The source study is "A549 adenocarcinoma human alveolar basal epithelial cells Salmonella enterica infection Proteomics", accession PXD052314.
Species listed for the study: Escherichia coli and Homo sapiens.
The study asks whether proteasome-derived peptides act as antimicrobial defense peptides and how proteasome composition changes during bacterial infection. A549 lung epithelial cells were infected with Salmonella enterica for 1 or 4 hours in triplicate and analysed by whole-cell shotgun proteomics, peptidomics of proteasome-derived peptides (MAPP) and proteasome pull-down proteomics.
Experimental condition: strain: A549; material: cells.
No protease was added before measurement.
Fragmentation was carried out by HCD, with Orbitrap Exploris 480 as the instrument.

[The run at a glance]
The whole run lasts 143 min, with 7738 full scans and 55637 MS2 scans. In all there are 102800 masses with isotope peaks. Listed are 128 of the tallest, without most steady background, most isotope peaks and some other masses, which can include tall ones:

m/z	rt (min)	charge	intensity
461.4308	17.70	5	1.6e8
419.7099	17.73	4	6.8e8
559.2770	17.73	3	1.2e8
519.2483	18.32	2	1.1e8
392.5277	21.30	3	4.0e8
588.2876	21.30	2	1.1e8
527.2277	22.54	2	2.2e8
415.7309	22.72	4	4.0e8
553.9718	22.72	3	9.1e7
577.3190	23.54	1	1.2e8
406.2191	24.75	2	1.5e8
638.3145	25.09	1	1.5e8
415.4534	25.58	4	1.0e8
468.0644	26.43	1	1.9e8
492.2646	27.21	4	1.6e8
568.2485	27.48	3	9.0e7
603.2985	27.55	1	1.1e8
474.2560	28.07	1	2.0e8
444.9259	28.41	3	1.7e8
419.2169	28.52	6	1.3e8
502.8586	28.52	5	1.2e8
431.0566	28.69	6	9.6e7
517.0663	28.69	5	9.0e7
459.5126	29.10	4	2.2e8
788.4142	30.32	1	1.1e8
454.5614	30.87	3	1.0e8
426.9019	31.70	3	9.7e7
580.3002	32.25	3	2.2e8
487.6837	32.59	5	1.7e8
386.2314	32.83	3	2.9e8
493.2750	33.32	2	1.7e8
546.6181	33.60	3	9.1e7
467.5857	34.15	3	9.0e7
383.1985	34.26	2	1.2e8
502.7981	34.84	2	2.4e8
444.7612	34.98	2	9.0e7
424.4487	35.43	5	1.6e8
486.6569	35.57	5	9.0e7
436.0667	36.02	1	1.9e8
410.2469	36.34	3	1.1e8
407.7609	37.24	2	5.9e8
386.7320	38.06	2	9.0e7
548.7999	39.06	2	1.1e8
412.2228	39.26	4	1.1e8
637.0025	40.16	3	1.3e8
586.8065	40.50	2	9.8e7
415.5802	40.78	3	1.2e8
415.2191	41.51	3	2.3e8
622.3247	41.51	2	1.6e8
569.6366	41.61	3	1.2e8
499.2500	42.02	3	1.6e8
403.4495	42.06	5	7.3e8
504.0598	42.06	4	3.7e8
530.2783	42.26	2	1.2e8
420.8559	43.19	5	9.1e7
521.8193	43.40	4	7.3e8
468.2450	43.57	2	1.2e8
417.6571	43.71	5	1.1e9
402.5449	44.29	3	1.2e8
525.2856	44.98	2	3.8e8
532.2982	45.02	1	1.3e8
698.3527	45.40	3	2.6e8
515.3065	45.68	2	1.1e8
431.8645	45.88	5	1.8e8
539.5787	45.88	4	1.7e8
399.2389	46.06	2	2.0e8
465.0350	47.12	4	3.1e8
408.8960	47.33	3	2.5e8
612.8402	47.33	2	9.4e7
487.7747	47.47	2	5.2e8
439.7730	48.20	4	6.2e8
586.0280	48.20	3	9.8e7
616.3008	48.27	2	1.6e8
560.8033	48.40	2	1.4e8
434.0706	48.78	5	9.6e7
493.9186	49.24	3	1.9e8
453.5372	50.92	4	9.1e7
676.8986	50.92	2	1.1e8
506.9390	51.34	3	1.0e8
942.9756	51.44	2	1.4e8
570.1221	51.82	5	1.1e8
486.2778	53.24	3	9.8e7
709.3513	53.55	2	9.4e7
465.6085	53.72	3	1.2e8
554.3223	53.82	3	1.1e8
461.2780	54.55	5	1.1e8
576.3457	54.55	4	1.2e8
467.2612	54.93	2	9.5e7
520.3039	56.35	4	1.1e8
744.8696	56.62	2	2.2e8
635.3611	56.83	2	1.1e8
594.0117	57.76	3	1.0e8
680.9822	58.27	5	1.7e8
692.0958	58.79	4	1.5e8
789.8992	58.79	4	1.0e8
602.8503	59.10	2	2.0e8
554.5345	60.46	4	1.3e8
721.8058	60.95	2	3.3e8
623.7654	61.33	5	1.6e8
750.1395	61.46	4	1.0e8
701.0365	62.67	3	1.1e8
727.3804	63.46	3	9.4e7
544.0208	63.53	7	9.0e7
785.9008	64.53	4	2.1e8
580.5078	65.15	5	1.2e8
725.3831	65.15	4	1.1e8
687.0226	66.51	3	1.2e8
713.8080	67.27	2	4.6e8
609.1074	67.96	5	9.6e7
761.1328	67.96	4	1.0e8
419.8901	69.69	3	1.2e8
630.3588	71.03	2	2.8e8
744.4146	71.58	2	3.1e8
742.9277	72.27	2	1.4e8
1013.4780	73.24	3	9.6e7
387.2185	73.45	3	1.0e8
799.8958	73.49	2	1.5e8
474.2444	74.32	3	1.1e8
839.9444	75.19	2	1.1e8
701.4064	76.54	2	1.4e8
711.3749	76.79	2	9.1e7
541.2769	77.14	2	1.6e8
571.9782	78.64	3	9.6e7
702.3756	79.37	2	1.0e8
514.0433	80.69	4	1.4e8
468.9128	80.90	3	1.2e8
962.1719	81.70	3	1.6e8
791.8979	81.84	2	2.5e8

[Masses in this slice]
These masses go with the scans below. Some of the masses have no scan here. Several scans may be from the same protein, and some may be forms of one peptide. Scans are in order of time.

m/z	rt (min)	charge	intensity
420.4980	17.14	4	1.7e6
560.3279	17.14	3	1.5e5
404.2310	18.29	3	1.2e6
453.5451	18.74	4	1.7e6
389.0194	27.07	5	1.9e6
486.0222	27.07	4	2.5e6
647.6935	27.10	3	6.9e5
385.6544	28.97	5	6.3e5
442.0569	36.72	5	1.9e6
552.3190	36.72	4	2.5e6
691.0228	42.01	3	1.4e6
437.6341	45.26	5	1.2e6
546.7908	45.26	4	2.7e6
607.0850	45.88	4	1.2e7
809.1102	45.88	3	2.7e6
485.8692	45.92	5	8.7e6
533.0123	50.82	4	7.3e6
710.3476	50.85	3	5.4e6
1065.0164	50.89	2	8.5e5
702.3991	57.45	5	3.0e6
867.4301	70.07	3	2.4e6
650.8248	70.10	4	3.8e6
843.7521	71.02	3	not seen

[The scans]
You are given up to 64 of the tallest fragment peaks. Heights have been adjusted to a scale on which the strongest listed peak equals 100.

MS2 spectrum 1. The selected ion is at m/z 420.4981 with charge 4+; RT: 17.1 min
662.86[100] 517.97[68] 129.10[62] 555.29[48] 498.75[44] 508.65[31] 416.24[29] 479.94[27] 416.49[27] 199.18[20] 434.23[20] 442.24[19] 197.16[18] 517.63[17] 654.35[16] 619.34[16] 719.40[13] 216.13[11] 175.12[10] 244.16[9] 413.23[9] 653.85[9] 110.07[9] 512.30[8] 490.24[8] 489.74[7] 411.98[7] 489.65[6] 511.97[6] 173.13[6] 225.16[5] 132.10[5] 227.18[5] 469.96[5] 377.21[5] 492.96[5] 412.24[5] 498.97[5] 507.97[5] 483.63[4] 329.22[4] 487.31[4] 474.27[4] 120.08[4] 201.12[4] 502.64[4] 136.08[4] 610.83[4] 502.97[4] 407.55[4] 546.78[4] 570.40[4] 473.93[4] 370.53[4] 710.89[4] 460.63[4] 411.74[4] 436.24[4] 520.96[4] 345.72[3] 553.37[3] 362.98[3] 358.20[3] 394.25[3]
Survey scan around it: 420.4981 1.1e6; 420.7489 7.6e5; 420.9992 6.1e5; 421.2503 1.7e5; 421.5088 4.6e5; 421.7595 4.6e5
Marked peaks: y1 = 175.12, y4 = 487.31, y4^2 = 244.16, y6^2 = 377.21, y7^2 = 434.23, y8^2 = 498.75, y9^2 = 555.29, y9^3 = 370.53, y10^2 = 619.34, y10^3 = 413.23, y11^2 = 662.86, y11^3 = 442.24, y12^2 = 719.40, y12^3 = 479.94, y13^3 = 517.63, b5 = 570.40, y8-NH3^2 = 490.24, y9-NH3^2 = 546.78, y10-NH3^2 = 610.83, y11-H2O^2 = 653.85, y11-NH3^2 = 654.35, y12-NH3^2 = 710.89, b2-NH3 = 225.16, b5-NH3 = 553.37, precursor-NH3^4 = 416.24, internal IS-CO = 173.13, internal II-CO = 199.18, internal IS = 201.12, internal SK = 216.13, internal II = 227.18, internal ISK = 329.22, immonium H = 110.07, precursor-NH3^4 isotope = 416.49
Possible peptides:
1. KIISKIENHEGVRR (99%)
Source protein: Pyruvate kinase PKM (PKM, P14618)

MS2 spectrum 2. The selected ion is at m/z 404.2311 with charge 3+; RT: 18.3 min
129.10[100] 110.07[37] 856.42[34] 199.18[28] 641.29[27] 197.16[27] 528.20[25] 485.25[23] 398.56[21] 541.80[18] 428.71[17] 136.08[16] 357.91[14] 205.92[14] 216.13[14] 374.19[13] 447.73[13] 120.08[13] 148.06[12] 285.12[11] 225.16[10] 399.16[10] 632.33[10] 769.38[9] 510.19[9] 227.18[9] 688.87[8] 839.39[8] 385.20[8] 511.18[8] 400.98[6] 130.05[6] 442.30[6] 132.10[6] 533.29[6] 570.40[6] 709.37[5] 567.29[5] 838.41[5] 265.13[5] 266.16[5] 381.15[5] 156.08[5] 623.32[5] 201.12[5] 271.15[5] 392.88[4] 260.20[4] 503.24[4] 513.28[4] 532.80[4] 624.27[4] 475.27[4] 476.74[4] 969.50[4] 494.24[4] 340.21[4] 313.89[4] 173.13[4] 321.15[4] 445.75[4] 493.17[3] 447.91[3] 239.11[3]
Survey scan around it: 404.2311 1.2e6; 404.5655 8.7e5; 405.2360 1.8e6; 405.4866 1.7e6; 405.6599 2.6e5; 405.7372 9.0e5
Compared with scan 1, this peptide measures about 468.29 Da lighter. Recurring here: that scan's b5. Moved by the same mass, divided by the ion's charge: scan 1's y9^2 to 321.15 (y5^2 here), y10^2 to 385.20 (y6^2 here), y11^2 to 428.71 (y7^2 here), y12^2 to 485.25 (y8^2 here).
Marked peaks: y1 = 148.06, y2 = 285.12, y3 = 399.16, y4 = 528.20, y5 = 641.29, y5^2 = 321.15, y6 = 769.38, y6^2 = 385.20, y7 = 856.42, y7^2 = 428.71, y8 = 969.50, y8^2 = 485.25, y9^2 = 541.80, b4 = 442.30, b5 = 570.40, y1-H2O = 130.05, y3-H2O = 381.15, y4-H2O = 510.19, y4-NH3 = 511.18, y5-NH3 = 624.27, y7-H2O = 838.41, y7-NH3 = 839.39, y8-NH3^2 = 476.74, b2-NH3 = 225.16, precursor-NH3^3 = 398.56, internal IS-CO = 173.13, internal II-CO = 199.18, internal IS = 201.12, internal SK = 216.13, internal II = 227.18, immonium H = 110.07
Possible peptides:
1. KIISKIENHE (99%)
Source protein: Pyruvate kinase PKM (PKM, P14618) (or a close relative)

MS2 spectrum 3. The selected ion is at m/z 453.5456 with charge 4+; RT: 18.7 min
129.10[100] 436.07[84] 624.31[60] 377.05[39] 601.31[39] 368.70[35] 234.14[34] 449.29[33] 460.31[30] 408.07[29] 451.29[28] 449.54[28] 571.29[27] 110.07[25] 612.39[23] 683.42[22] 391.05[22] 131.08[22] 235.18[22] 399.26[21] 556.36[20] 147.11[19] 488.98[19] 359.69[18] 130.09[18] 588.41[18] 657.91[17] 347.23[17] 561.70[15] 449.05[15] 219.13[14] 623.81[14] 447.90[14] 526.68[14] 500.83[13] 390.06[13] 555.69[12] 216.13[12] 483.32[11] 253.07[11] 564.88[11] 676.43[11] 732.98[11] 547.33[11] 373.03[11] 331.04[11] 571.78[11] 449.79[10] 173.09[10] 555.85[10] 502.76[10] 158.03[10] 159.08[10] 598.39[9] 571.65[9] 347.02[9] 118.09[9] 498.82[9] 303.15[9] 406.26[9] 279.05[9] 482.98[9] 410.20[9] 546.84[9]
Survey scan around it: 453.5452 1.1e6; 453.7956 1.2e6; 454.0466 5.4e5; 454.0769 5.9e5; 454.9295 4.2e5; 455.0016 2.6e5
Marked peaks: y1 = 147.11, y2 = 234.14, y3 = 347.23, y4 = 460.31, y5 = 588.41, y9^2 = 500.83, y10^2 = 564.88, y12^2 = 657.91, b6 = 683.42, b7^2 = 406.26, b9^2 = 498.82, b10^2 = 555.85, b11^2 = 612.39, b12^2 = 676.43, b12^3 = 451.29, b13^2 = 732.98, b13^3 = 488.98, b14^3 = 526.68, b15^3 = 555.69, y1-H2O = 129.10, y1-NH3 = 130.09, y2-H2O = 216.13, b10-H2O^2 = 546.84, b10-NH3^2 = 547.33, precursor-H2O^4 = 449.05, precursor-NH3^4 = 449.29, precursor-NH3^4 isotope = 449.54
Possible peptides:
1. RKVLGEKGKNIKIISK (99%)
Source protein: Pyruvate kinase PKM (PKM, P14618)

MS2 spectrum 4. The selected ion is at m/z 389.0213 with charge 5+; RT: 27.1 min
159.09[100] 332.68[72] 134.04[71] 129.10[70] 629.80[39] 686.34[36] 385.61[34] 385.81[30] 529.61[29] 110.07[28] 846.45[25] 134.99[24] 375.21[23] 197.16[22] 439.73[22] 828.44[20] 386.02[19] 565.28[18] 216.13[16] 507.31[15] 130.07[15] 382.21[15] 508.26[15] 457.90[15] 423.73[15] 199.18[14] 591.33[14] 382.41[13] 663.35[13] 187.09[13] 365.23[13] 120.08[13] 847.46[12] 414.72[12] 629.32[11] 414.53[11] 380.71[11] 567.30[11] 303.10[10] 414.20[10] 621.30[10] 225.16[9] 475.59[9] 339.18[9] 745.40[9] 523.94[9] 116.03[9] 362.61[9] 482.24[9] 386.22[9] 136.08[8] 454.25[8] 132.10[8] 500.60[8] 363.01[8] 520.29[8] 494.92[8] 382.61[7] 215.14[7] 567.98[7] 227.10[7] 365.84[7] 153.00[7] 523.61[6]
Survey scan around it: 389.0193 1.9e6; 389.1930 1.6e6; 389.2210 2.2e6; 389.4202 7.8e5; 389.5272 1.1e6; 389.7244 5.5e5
Against scan 1, the neutral mass is about 262.11 Da heavier. Moved by the same mass, divided by the ion's charge: that scan's y4^2 to 375.21 (y6^2 here), y6^2 to 508.26 (y8^2 here), y7^2 to 565.28 (y9^2 here), y8^2 to 629.80 (y10^2 here), y9^2 to 686.34 (y11^2 here).
Marked peaks: y1 = 134.04, y6^2 = 375.21, y7^2 = 439.73, y8^2 = 508.26, y8^3 = 339.18, y9^2 = 565.28, y10^2 = 629.80, y11^2 = 686.34, y11^3 = 457.90, y12^3 = 500.60, y13^3 = 529.61, y14^3 = 567.30, y1-H2O = 116.03, b2-NH3 = 225.16, precursor-NH3^5 = 385.61, immonium H = 110.07, immonium F = 120.08, precursor-NH3^5 isotope = 385.81, precursor-NH3^5 2nd isotope = 386.02, precursor-NH3^5 3rd isotope = 386.22
Possible peptides:
1. KIISKIENHEGVRRFD (90%)
Source protein: Pyruvate kinase PKM (PKM, P14618)
Looks chimeric with: KVHPEPGTWD [z=3] - b3 = 365.23, b5 = 591.33, b7 = 745.40, b8 = 846.45

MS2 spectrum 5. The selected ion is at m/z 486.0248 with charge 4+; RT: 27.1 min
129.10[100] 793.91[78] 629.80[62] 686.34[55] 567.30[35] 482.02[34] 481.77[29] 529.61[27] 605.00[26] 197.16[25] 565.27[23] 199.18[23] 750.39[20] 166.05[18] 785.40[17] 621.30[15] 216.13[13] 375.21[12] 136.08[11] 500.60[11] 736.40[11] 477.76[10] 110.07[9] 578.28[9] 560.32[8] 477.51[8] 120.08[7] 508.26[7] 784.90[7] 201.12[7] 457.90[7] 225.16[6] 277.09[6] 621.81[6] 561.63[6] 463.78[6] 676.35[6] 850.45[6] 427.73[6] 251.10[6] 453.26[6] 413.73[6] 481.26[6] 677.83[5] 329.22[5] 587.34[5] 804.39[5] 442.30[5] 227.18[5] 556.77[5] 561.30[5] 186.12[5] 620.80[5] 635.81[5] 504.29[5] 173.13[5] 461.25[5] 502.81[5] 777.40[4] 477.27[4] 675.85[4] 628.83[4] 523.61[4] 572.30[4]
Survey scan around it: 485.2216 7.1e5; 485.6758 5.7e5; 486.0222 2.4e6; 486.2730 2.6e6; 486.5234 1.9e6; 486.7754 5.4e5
Same neutral mass as scan 4, in a different charge state and at about the same time. Recurring here: that scan's y8^2, y9^2, y10^2, y11^2, y11^3, y12^3, y13^3 and y14^3.
Marked peaks: y6^2 = 375.21, y8^2 = 508.26, y9^2 = 565.27, y10^2 = 629.80, y11^2 = 686.34, y11^3 = 457.90, y12^2 = 750.39, y12^3 = 500.60, y13^2 = 793.91, y13^3 = 529.61, y14^2 = 850.45, y14^3 = 567.30, y15^3 = 605.00, b4 = 442.30, y9-NH3^2 = 556.77, y11-NH3^2 = 677.83, y13-H2O^2 = 784.90, y13-NH3^2 = 785.40, b2-NH3 = 225.16, precursor-NH3^4 = 481.77, internal IS-CO = 173.13, internal II-CO = 199.18, internal IS = 201.12, internal SK = 216.13, internal II = 227.18, internal ISK = 329.22, immonium H = 110.07, immonium F = 120.08, precursor-NH3^4 isotope = 482.02
Possible peptides:
1. KIISKIENHEGVRRFD (90%)
Source protein: Pyruvate kinase PKM (PKM, P14618)

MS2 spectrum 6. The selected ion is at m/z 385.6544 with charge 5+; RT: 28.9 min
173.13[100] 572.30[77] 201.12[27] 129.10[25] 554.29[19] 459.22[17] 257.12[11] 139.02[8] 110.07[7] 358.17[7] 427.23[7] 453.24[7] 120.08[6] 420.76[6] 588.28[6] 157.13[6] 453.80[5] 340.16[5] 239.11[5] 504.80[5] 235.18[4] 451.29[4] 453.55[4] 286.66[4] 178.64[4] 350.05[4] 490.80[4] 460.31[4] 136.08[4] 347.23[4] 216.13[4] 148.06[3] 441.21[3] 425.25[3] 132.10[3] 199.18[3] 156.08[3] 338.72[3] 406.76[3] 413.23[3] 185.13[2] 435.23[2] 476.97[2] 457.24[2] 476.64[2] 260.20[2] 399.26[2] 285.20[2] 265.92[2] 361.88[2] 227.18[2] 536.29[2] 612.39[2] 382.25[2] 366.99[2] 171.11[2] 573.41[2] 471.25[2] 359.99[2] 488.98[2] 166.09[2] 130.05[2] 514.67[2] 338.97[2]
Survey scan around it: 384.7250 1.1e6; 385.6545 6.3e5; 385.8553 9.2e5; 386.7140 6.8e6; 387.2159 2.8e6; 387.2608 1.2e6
Against scan 3, the neutral mass is about 113.08 Da heavier. Recurring here: that scan's b11^2, b12^3 and b13^3. Moved by the same mass: scan 3's y1 to 260.20 (y2 here), y2 to 347.23 (y3 here), y3 to 460.31 (y4 here), y4 to 573.41 (y5 here).
Marked peaks: y1 = 132.10, y2 = 260.20, y3 = 347.23, y4 = 460.31, y5 = 573.41, y13^3 = 476.64, b2 = 285.20, b11^2 = 612.39, b12^3 = 451.29, b13^3 = 488.98, precursor-NH3^5 = 382.25
Possible peptides:
1. RKVLGEKGKNIKIISKI (80%)
Source protein: Pyruvate kinase PKM (PKM, P14618), if the peptide is right

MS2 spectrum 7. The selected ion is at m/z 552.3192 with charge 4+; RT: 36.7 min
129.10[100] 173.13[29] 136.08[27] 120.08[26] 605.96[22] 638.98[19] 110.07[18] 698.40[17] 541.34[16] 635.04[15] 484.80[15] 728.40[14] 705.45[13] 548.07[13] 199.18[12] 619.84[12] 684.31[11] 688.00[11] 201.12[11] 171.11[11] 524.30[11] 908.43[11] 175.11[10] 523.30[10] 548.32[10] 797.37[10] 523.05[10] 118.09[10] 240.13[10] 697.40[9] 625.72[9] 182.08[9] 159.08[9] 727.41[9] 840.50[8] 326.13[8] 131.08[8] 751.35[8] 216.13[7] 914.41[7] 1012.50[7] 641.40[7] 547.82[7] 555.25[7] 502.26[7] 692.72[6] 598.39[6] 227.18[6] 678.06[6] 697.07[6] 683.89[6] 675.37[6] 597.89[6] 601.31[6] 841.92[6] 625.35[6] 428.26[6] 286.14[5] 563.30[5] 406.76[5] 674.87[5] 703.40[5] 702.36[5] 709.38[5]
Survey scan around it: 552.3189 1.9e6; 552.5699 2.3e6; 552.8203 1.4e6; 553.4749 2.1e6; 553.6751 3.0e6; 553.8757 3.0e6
Marked peaks: y1 = 118.09, y2 = 175.11, y5 = 555.25, y7 = 797.37, y9 = 1012.50, y10^2 = 563.30, y11^2 = 619.84, y12^2 = 683.89, y19^3 = 698.40, b2 = 171.11, b4 = 428.26, b7 = 727.41, b8 = 840.50, b9^2 = 484.80, b10^2 = 541.34, b11^2 = 597.89, b12^2 = 641.40, b13^2 = 705.45, b17^3 = 635.04, b18^3 = 678.06, b19^3 = 697.07, y3-H2O = 286.14, y12-NH3^2 = 675.37, precursor-H2O^4 = 547.82, precursor-NH3^4 = 548.07, immonium H = 110.07, precursor-NH3^4 isotope = 548.32, b11^2 isotope = 598.39
Possible peptides:
1. LGEKGKNIKIISKIENHEGV (99%)
Source protein: Pyruvate kinase PKM (PKM, P14618)

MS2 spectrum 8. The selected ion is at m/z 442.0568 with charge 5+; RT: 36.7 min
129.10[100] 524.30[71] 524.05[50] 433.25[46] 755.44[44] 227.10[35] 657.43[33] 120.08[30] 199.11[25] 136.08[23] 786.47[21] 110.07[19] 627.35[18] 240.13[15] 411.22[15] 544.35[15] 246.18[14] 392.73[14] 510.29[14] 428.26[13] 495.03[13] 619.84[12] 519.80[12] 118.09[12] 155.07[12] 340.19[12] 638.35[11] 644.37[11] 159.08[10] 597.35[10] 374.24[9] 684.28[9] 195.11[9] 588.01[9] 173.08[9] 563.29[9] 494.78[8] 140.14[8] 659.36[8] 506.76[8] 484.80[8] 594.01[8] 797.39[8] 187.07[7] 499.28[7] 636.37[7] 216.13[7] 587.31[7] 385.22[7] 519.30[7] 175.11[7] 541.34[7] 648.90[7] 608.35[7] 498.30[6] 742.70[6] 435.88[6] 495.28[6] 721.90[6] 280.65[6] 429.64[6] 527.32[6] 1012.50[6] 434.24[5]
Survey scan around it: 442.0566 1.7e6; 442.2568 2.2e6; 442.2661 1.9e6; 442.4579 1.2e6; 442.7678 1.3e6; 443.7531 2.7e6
The same neutral mass as scan 7, in a different charge state and at about the same time. Shared peaks include that scan's b9^2, b10^2, y1, y2, y9, y10^2 and y11^2.
Marked peaks: y1 = 118.09, y2 = 175.11, y9 = 1012.50, y9^2 = 506.76, y10^2 = 563.29, y11^2 = 619.84, y17^3 = 636.37, b9^2 = 484.80, b10^2 = 541.34, b4-NH3 = 411.22, immonium H = 110.07
Possible peptides:
1. LGEKGKNIKIISKIENHEGV (90%)
Source protein: Pyruvate kinase PKM (PKM, P14618)

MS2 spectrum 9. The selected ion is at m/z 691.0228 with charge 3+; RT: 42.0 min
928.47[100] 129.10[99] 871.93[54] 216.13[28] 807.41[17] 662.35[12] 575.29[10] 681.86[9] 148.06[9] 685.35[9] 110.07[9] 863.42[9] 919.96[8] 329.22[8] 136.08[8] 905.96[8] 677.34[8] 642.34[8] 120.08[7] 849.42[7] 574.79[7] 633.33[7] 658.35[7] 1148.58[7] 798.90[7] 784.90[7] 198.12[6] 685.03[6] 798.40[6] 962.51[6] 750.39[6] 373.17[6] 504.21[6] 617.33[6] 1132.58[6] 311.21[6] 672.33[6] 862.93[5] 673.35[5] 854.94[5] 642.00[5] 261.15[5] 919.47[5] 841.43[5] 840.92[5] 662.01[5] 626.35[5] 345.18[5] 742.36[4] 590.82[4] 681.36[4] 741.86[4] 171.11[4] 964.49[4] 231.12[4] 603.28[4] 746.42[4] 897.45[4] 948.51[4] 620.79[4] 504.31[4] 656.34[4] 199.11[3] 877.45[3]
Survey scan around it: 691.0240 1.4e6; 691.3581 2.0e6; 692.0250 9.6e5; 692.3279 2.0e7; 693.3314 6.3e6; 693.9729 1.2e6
Marked peaks: y1 = 148.06, y2 = 261.15, y10^2 = 617.33, y11^2 = 681.86, y12^2 = 750.39, y13^2 = 807.41, y14^2 = 871.93, y15^2 = 928.47, y16^3 = 662.01, b2 = 216.13, b3 = 329.22, b13^2 = 784.90, b14^2 = 849.42, b15^2 = 905.96, b16^2 = 962.51, y13-H2O^2 = 798.40, y13-NH3^2 = 798.90, y14-H2O^2 = 862.93, y14-NH3^2 = 863.42, y15-H2O^2 = 919.47, y15-NH3^2 = 919.96, b2-H2O = 198.12, b2-NH3 = 199.11, b3-H2O = 311.21, b10-H2O = 1132.58, b15-NH3^2 = 897.45, precursor-H2O^3 = 685.03, precursor-NH3^3 = 685.35, immonium H = 110.07, immonium F = 120.08
Possible peptides:
1. SKIENHEGVRRFDEILE (99%)
Source protein: Pyruvate kinase PKM (PKM, P14618)

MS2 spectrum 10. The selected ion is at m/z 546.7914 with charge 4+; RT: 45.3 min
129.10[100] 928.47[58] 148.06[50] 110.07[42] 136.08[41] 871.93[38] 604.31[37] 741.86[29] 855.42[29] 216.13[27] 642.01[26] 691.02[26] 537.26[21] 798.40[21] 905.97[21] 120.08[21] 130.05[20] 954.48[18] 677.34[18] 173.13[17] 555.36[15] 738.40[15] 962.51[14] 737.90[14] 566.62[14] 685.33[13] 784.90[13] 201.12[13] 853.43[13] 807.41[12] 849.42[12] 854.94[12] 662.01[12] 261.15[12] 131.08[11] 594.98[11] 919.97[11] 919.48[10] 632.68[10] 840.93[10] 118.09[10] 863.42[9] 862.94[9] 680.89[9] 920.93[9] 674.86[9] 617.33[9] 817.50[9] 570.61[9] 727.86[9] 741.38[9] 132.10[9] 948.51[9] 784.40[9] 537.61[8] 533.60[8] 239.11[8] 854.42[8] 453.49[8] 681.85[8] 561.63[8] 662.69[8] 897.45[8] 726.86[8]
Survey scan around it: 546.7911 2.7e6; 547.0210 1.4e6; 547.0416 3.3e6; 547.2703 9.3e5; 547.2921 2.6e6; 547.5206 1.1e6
Compared with scan 9, the neutral mass is about 113.09 Da heavier. Recurring here: scan 9's y1, y2, y10^2, y11^2, y13^2, y14^2, y15^2 and y16^3. Moved by the same mass, divided by the ion's charge: that scan's b14^2 to 905.97 (b15^2 here), b15^2 to 962.51 (b16^2 here).
Marked peaks: y1 = 148.06, y2 = 261.15, y10^2 = 617.33, y11^2 = 681.85, y13^2 = 807.41, y14^2 = 871.93, y15^2 = 928.47, y16^3 = 662.01, y17^3 = 691.02, b2 = 201.12, b15^2 = 905.97, b15^3 = 604.31, b16^2 = 962.51, b16^3 = 642.01, y1-H2O = 130.05, y12-H2O^2 = 741.38, y13-H2O^2 = 798.40, y14-NH3^2 = 863.42, b15-NH3^2 = 897.45, a2 = 173.13, internal SK = 216.13, immonium H = 110.07, immonium F = 120.08
Possible peptides:
1. ISKIENHEGVRRFDEILE (98%)
Source protein: Pyruvate kinase PKM (PKM, P14618)

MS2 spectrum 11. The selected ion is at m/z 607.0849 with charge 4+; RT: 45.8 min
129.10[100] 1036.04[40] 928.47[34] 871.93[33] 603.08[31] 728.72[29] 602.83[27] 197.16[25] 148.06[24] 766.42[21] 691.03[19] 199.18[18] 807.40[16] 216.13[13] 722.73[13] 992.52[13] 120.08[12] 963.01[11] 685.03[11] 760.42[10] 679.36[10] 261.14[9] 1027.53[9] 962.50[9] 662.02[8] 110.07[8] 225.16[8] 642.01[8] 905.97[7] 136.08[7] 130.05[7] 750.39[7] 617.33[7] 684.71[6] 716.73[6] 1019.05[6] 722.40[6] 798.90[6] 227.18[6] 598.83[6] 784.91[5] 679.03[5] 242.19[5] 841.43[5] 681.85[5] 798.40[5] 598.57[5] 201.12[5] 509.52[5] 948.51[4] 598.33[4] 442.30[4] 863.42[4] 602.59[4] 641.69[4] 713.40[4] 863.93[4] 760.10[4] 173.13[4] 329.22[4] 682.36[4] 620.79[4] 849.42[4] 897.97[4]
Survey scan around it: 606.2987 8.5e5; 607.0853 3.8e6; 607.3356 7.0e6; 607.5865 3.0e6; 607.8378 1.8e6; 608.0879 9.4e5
Compared with scan 10, the neutral mass is about 241.17 Da heavier. The peaks in common include scan 10's y2, y10^2, y11^2, y13^2, y14^2, y15^2, y16^3 and y17^3. Shifted by that mass, divided by the ion's charge: that scan's b2 to 442.30 (b4 here), b15^3 to 684.71 (b17^3 here), b16^3 to 722.40 (b18^3 here).
Marked peaks: y1 = 148.06, y2 = 261.14, y10^2 = 617.33, y11^2 = 681.85, y12^2 = 750.39, y13^2 = 807.40, y14^2 = 871.93, y15^2 = 928.47, y16^2 = 992.52, y16^3 = 662.02, y17^2 = 1036.04, y17^3 = 691.03, y18^3 = 728.72, y19^3 = 766.42, b2 = 242.19, b4 = 442.30, b16^3 = 641.69, b17^3 = 684.71, b18^3 = 722.40, b19^3 = 760.10, y1-H2O = 130.05, y13-H2O^2 = 798.40, y13-NH3^2 = 798.90, y14-NH3^2 = 863.42, y17-NH3^2 = 1027.53, b2-NH3 = 225.16, precursor-H2O^4 = 602.59, precursor-NH3^4 = 602.83, internal IS-CO = 173.13, internal II-CO = 199.18, internal IS = 201.12, internal SK = 216.13, internal II = 227.18, internal ISK = 329.22, immonium H = 110.07, immonium F = 120.08, precursor-NH3^4 isotope = 603.08, b18^3 isotope = 722.73
Possible peptides:
1. KIISKIENHEGVRRFDEILE (99%)
Source protein: Pyruvate kinase PKM (PKM, P14618)

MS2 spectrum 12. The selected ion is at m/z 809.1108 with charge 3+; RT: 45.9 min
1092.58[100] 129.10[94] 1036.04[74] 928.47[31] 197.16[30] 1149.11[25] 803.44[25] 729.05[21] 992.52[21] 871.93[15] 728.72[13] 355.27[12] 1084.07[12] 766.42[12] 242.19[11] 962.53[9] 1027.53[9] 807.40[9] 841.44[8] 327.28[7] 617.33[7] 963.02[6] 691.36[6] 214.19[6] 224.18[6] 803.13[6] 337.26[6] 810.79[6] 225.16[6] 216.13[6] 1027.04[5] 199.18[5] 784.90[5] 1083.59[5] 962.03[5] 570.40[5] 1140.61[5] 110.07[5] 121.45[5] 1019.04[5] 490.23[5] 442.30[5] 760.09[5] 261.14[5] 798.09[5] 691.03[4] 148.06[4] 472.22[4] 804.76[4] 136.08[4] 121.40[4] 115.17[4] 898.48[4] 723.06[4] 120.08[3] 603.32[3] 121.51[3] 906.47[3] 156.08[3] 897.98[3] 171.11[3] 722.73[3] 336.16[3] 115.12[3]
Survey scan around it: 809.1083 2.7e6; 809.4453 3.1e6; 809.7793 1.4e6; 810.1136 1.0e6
Same neutral mass as scan 11, at another charge and at about the same time. The peaks in common include scan 11's y13^2, y14^2, y15^2, y16^2, y17^2, y17^3, y18^3 and y19^3.
Marked peaks: y1 = 148.06, y2 = 261.14, y10^2 = 617.33, y13^2 = 807.40, y14^2 = 871.93, y15^2 = 928.47, y16^2 = 992.52, y17^2 = 1036.04, y17^3 = 691.03, y18^2 = 1092.58, y18^3 = 728.72, y19^2 = 1149.11, y19^3 = 766.42, b2 = 242.19, b3 = 355.27, b4 = 442.30, b5 = 570.40, b16^2 = 962.03, y17-NH3^2 = 1027.53, y19-NH3^2 = 1140.61, b2-H2O = 224.18, b2-NH3 = 225.16, b3-H2O = 337.26, a2 = 214.19, a3 = 327.28, precursor-NH3^3 = 803.44, internal SK = 216.13, immonium H = 110.07, immonium F = 120.08, y17^3 isotope = 691.36, y18^3 isotope = 729.05, b16^2 isotope = 962.53
Possible peptides:
1. KIISKIENHEGVRRFDEILE (99%)
Source protein: Pyruvate kinase PKM (PKM, P14618)

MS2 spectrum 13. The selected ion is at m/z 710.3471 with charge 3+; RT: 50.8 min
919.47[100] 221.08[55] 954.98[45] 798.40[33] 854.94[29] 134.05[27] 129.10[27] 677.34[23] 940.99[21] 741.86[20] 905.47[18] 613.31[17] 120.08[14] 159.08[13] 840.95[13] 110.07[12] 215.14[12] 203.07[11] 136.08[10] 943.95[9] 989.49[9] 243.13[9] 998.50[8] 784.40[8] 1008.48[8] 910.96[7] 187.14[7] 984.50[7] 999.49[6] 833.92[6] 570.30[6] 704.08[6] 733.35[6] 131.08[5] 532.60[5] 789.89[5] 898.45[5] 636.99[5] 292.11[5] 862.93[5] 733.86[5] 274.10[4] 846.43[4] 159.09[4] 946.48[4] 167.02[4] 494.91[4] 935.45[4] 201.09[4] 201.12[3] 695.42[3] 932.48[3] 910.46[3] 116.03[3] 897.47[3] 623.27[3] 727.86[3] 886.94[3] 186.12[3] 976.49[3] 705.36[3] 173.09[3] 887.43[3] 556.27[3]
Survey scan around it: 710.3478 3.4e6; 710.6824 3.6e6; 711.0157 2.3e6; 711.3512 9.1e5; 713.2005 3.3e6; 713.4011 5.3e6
Marked peaks: y1 = 134.05, y2 = 221.08, y3 = 292.11, y16^2 = 943.95, y17^2 = 1008.48, b2 = 243.13, b5 = 623.27, b11^2 = 677.34, b12^2 = 741.86, b13^2 = 798.40, b14^2 = 854.94, b15^2 = 919.47, b16^2 = 954.98, b17^2 = 998.50, y1-H2O = 116.03, y2-H2O = 203.07, y3-H2O = 274.10, b12-NH3^2 = 733.35, b13-NH3^2 = 789.89, b14-NH3^2 = 846.43, b15-H2O^2 = 910.46, b15-NH3^2 = 910.96, b16-NH3^2 = 946.48, b17-H2O^2 = 989.49, a2 = 215.14, internal AS-CO = 131.08, internal AS = 159.08, internal EA-CO = 173.09, internal EA = 201.09, immonium H = 110.07, immonium F = 120.08
Possible peptides:
1. IENHEGVRRFDEILEASD (99%)
Source protein: Pyruvate kinase PKM (PKM, P14618)

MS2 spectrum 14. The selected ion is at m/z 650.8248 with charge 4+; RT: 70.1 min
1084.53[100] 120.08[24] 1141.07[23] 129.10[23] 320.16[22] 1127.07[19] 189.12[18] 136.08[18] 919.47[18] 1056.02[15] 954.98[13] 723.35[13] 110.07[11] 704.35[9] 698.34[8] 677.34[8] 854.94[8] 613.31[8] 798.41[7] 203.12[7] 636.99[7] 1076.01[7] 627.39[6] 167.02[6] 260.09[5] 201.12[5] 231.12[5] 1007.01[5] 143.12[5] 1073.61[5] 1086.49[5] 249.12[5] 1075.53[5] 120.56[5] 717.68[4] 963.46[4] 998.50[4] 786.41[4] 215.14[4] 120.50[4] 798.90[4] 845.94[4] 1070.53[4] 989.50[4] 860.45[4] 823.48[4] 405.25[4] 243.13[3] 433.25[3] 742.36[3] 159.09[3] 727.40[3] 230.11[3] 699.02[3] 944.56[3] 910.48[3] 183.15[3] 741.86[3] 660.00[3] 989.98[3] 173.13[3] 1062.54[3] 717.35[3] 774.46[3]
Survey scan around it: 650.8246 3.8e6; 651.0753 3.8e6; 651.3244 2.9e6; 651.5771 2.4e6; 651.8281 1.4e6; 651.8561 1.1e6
Against scan 13, this peptide measures about 471.25 Da heavier. The peaks in common include scan 13's b2, b11^2, b12^2, b13^2, b14^2, b15^2, b16^2 and b17^2.
Marked peaks: y2 = 189.12, y3 = 320.16, y4 = 433.25, y18^2 = 989.50, y18^3 = 660.00, b2 = 243.13, b11^2 = 677.34, b12^2 = 741.86, b13^2 = 798.41, b14^2 = 854.94, b15^2 = 919.47, b15^3 = 613.31, b16^2 = 954.98, b16^3 = 636.99, b17^2 = 998.50, b18^2 = 1056.02, b18^3 = 704.35, b19^2 = 1084.53, b19^3 = 723.35, b20^2 = 1141.07, b14-H2O^2 = 845.94, b17-NH3^2 = 989.98, b19-H2O^2 = 1075.53, b19-NH3^2 = 1076.01, a2 = 215.14, internal MV-CO = 203.12, internal MV = 231.12, internal SDG = 260.09, immonium H = 110.07, immonium F = 120.08, b12^2 isotope = 742.36
Possible peptides:
1. IENHEGVRRFDEILEASDGIMVA (99%)
Source protein: Pyruvate kinase PKM (PKM, P14618)

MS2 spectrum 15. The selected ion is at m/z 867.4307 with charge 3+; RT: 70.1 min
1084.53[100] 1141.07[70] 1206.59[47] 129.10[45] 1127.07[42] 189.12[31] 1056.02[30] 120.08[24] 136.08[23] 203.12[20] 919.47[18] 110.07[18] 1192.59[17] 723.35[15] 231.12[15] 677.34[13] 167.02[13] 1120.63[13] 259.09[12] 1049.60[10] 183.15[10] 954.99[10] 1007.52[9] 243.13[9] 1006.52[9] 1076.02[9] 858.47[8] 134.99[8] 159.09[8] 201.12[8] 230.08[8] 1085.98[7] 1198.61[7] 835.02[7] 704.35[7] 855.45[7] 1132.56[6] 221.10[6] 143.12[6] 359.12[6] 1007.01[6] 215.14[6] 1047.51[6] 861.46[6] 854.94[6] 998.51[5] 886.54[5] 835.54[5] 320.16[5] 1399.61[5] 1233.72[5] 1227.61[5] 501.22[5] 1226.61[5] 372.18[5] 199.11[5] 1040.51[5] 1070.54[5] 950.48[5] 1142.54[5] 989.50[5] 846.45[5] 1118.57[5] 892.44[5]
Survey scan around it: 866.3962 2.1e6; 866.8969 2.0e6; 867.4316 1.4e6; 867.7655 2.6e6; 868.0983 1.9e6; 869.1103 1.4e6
The same neutral mass as scan 14, in a different charge state and at about the same time. Recurring here: that scan's b16^2, b17^2, b18^2, b19^2, b20^2, y2, y3 and y18^2.
Marked peaks: y2 = 189.12, y3 = 320.16, y11 = 1118.57, y18^2 = 989.50, b2 = 243.13, b11^2 = 677.34, b14^2 = 854.94, b15^2 = 919.47, b16^2 = 954.99, b17^2 = 998.51, b18^2 = 1056.02, b19^2 = 1084.53, b20^2 = 1141.07, b21^2 = 1206.59, b18-NH3^2 = 1047.51, b19-NH3^2 = 1076.02, b20-NH3^2 = 1132.56, a2 = 215.14, internal MV-CO = 203.12, internal MV = 231.12, immonium H = 110.07, immonium F = 120.08, b14^2 isotope = 855.45
Possible peptides:
1. IENHEGVRRFDEILEASDGIMVA (99%)
Source protein: Pyruvate kinase PKM (PKM, P14618)
Looks chimeric with: EEIELAYEQVAKALK [z=2] - b2 = 259.09, b3 = 372.18, b4 = 501.22, y8 = 886.54, y9 = 1049.60, y10 = 1120.63, y11 = 1233.72

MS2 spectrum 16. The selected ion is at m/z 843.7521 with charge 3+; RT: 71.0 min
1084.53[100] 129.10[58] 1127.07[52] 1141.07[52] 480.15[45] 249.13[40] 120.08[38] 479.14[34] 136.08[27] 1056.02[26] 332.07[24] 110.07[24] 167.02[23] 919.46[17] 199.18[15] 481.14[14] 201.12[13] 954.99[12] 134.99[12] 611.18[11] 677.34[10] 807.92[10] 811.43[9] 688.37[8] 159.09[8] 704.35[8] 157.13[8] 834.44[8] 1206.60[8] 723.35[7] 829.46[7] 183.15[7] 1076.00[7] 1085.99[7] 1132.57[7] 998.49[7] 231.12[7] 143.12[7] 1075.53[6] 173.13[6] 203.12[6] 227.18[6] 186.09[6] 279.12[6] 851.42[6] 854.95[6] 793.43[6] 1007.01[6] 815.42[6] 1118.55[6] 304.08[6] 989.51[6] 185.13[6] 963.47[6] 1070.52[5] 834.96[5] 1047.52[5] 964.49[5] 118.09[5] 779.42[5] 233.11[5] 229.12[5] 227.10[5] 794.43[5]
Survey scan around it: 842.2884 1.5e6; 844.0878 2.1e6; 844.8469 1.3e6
Relative to scan 14, this peptide measures about 71.04 Da lighter. Shared peaks include that scan's b11^2, b14^2, b15^2, b16^2, b17^2, b18^2, b19^2 and b20^2. Shifted by that mass: scan 14's y2 to 118.09 (y1 here), y3 to 249.13 (y2 here).
Marked peaks: y1 = 118.09, y2 = 249.13, b11^2 = 677.34, b14^2 = 854.95, b15^2 = 919.46, b16^2 = 954.99, b17^2 = 998.49, b18^2 = 1056.02, b19^2 = 1084.53, b20^2 = 1141.07, b21^2 = 1206.60, y2-H2O = 231.12, b17-H2O^2 = 989.51, b19-H2O^2 = 1075.53, b19-NH3^2 = 1076.00, b20-NH3^2 = 1132.57, internal IL-CO = 199.18, internal IL = 227.18, immonium H = 110.07, immonium F = 120.08
Possible peptides:
1. IENHEGVRRFDEILEASDGIMV (90%)
Source protein: Pyruvate kinase PKM (PKM, P14618)

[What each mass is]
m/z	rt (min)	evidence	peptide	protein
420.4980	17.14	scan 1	KIISKIENHEGVRR	PKM
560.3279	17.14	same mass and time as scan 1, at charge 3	KIISKIENHEGVRR	PKM
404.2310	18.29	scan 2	KIISKIENHE	PKM (or a close relative)
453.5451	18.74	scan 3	RKVLGEKGKNIKIISK	PKM
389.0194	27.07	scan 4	KIISKIENHEGVRRFD	PKM
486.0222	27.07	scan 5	KIISKIENHEGVRRFD	PKM
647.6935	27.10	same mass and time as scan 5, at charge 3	KIISKIENHEGVRRFD	PKM
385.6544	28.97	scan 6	RKVLGEKGKNIKIISKI (uncertain)	PKM, if the peptide is right
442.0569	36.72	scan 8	LGEKGKNIKIISKIENHEGV	PKM
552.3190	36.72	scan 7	LGEKGKNIKIISKIENHEGV	PKM
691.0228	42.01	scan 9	SKIENHEGVRRFDEILE	PKM
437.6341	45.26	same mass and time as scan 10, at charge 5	ISKIENHEGVRRFDEILE	PKM
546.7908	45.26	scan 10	ISKIENHEGVRRFDEILE	PKM
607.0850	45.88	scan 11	KIISKIENHEGVRRFDEILE	PKM
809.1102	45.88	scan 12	KIISKIENHEGVRRFDEILE	PKM
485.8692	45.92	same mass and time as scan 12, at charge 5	KIISKIENHEGVRRFDEILE	PKM
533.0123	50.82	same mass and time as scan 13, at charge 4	IENHEGVRRFDEILEASD	PKM
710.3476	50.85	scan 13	IENHEGVRRFDEILEASD	PKM
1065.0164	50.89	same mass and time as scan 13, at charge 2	IENHEGVRRFDEILEASD	PKM
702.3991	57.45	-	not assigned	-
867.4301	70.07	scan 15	IENHEGVRRFDEILEASDGIMVA	PKM
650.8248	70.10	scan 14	IENHEGVRRFDEILEASDGIMVA	PKM
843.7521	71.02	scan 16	IENHEGVRRFDEILEASDGIMV	PKM

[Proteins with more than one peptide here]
- Scans 1, 2, 3, 4, 5, 7, 8, 9, 10, 11, 12, 13, 14, 15 and 16: 11 peptides of Pyruvate kinase PKM (PKM, P14618). These scans cover residues 255-293 of its 531 residues. 1 of the peptides could also come from a close relative. Scan 6 may belong here too.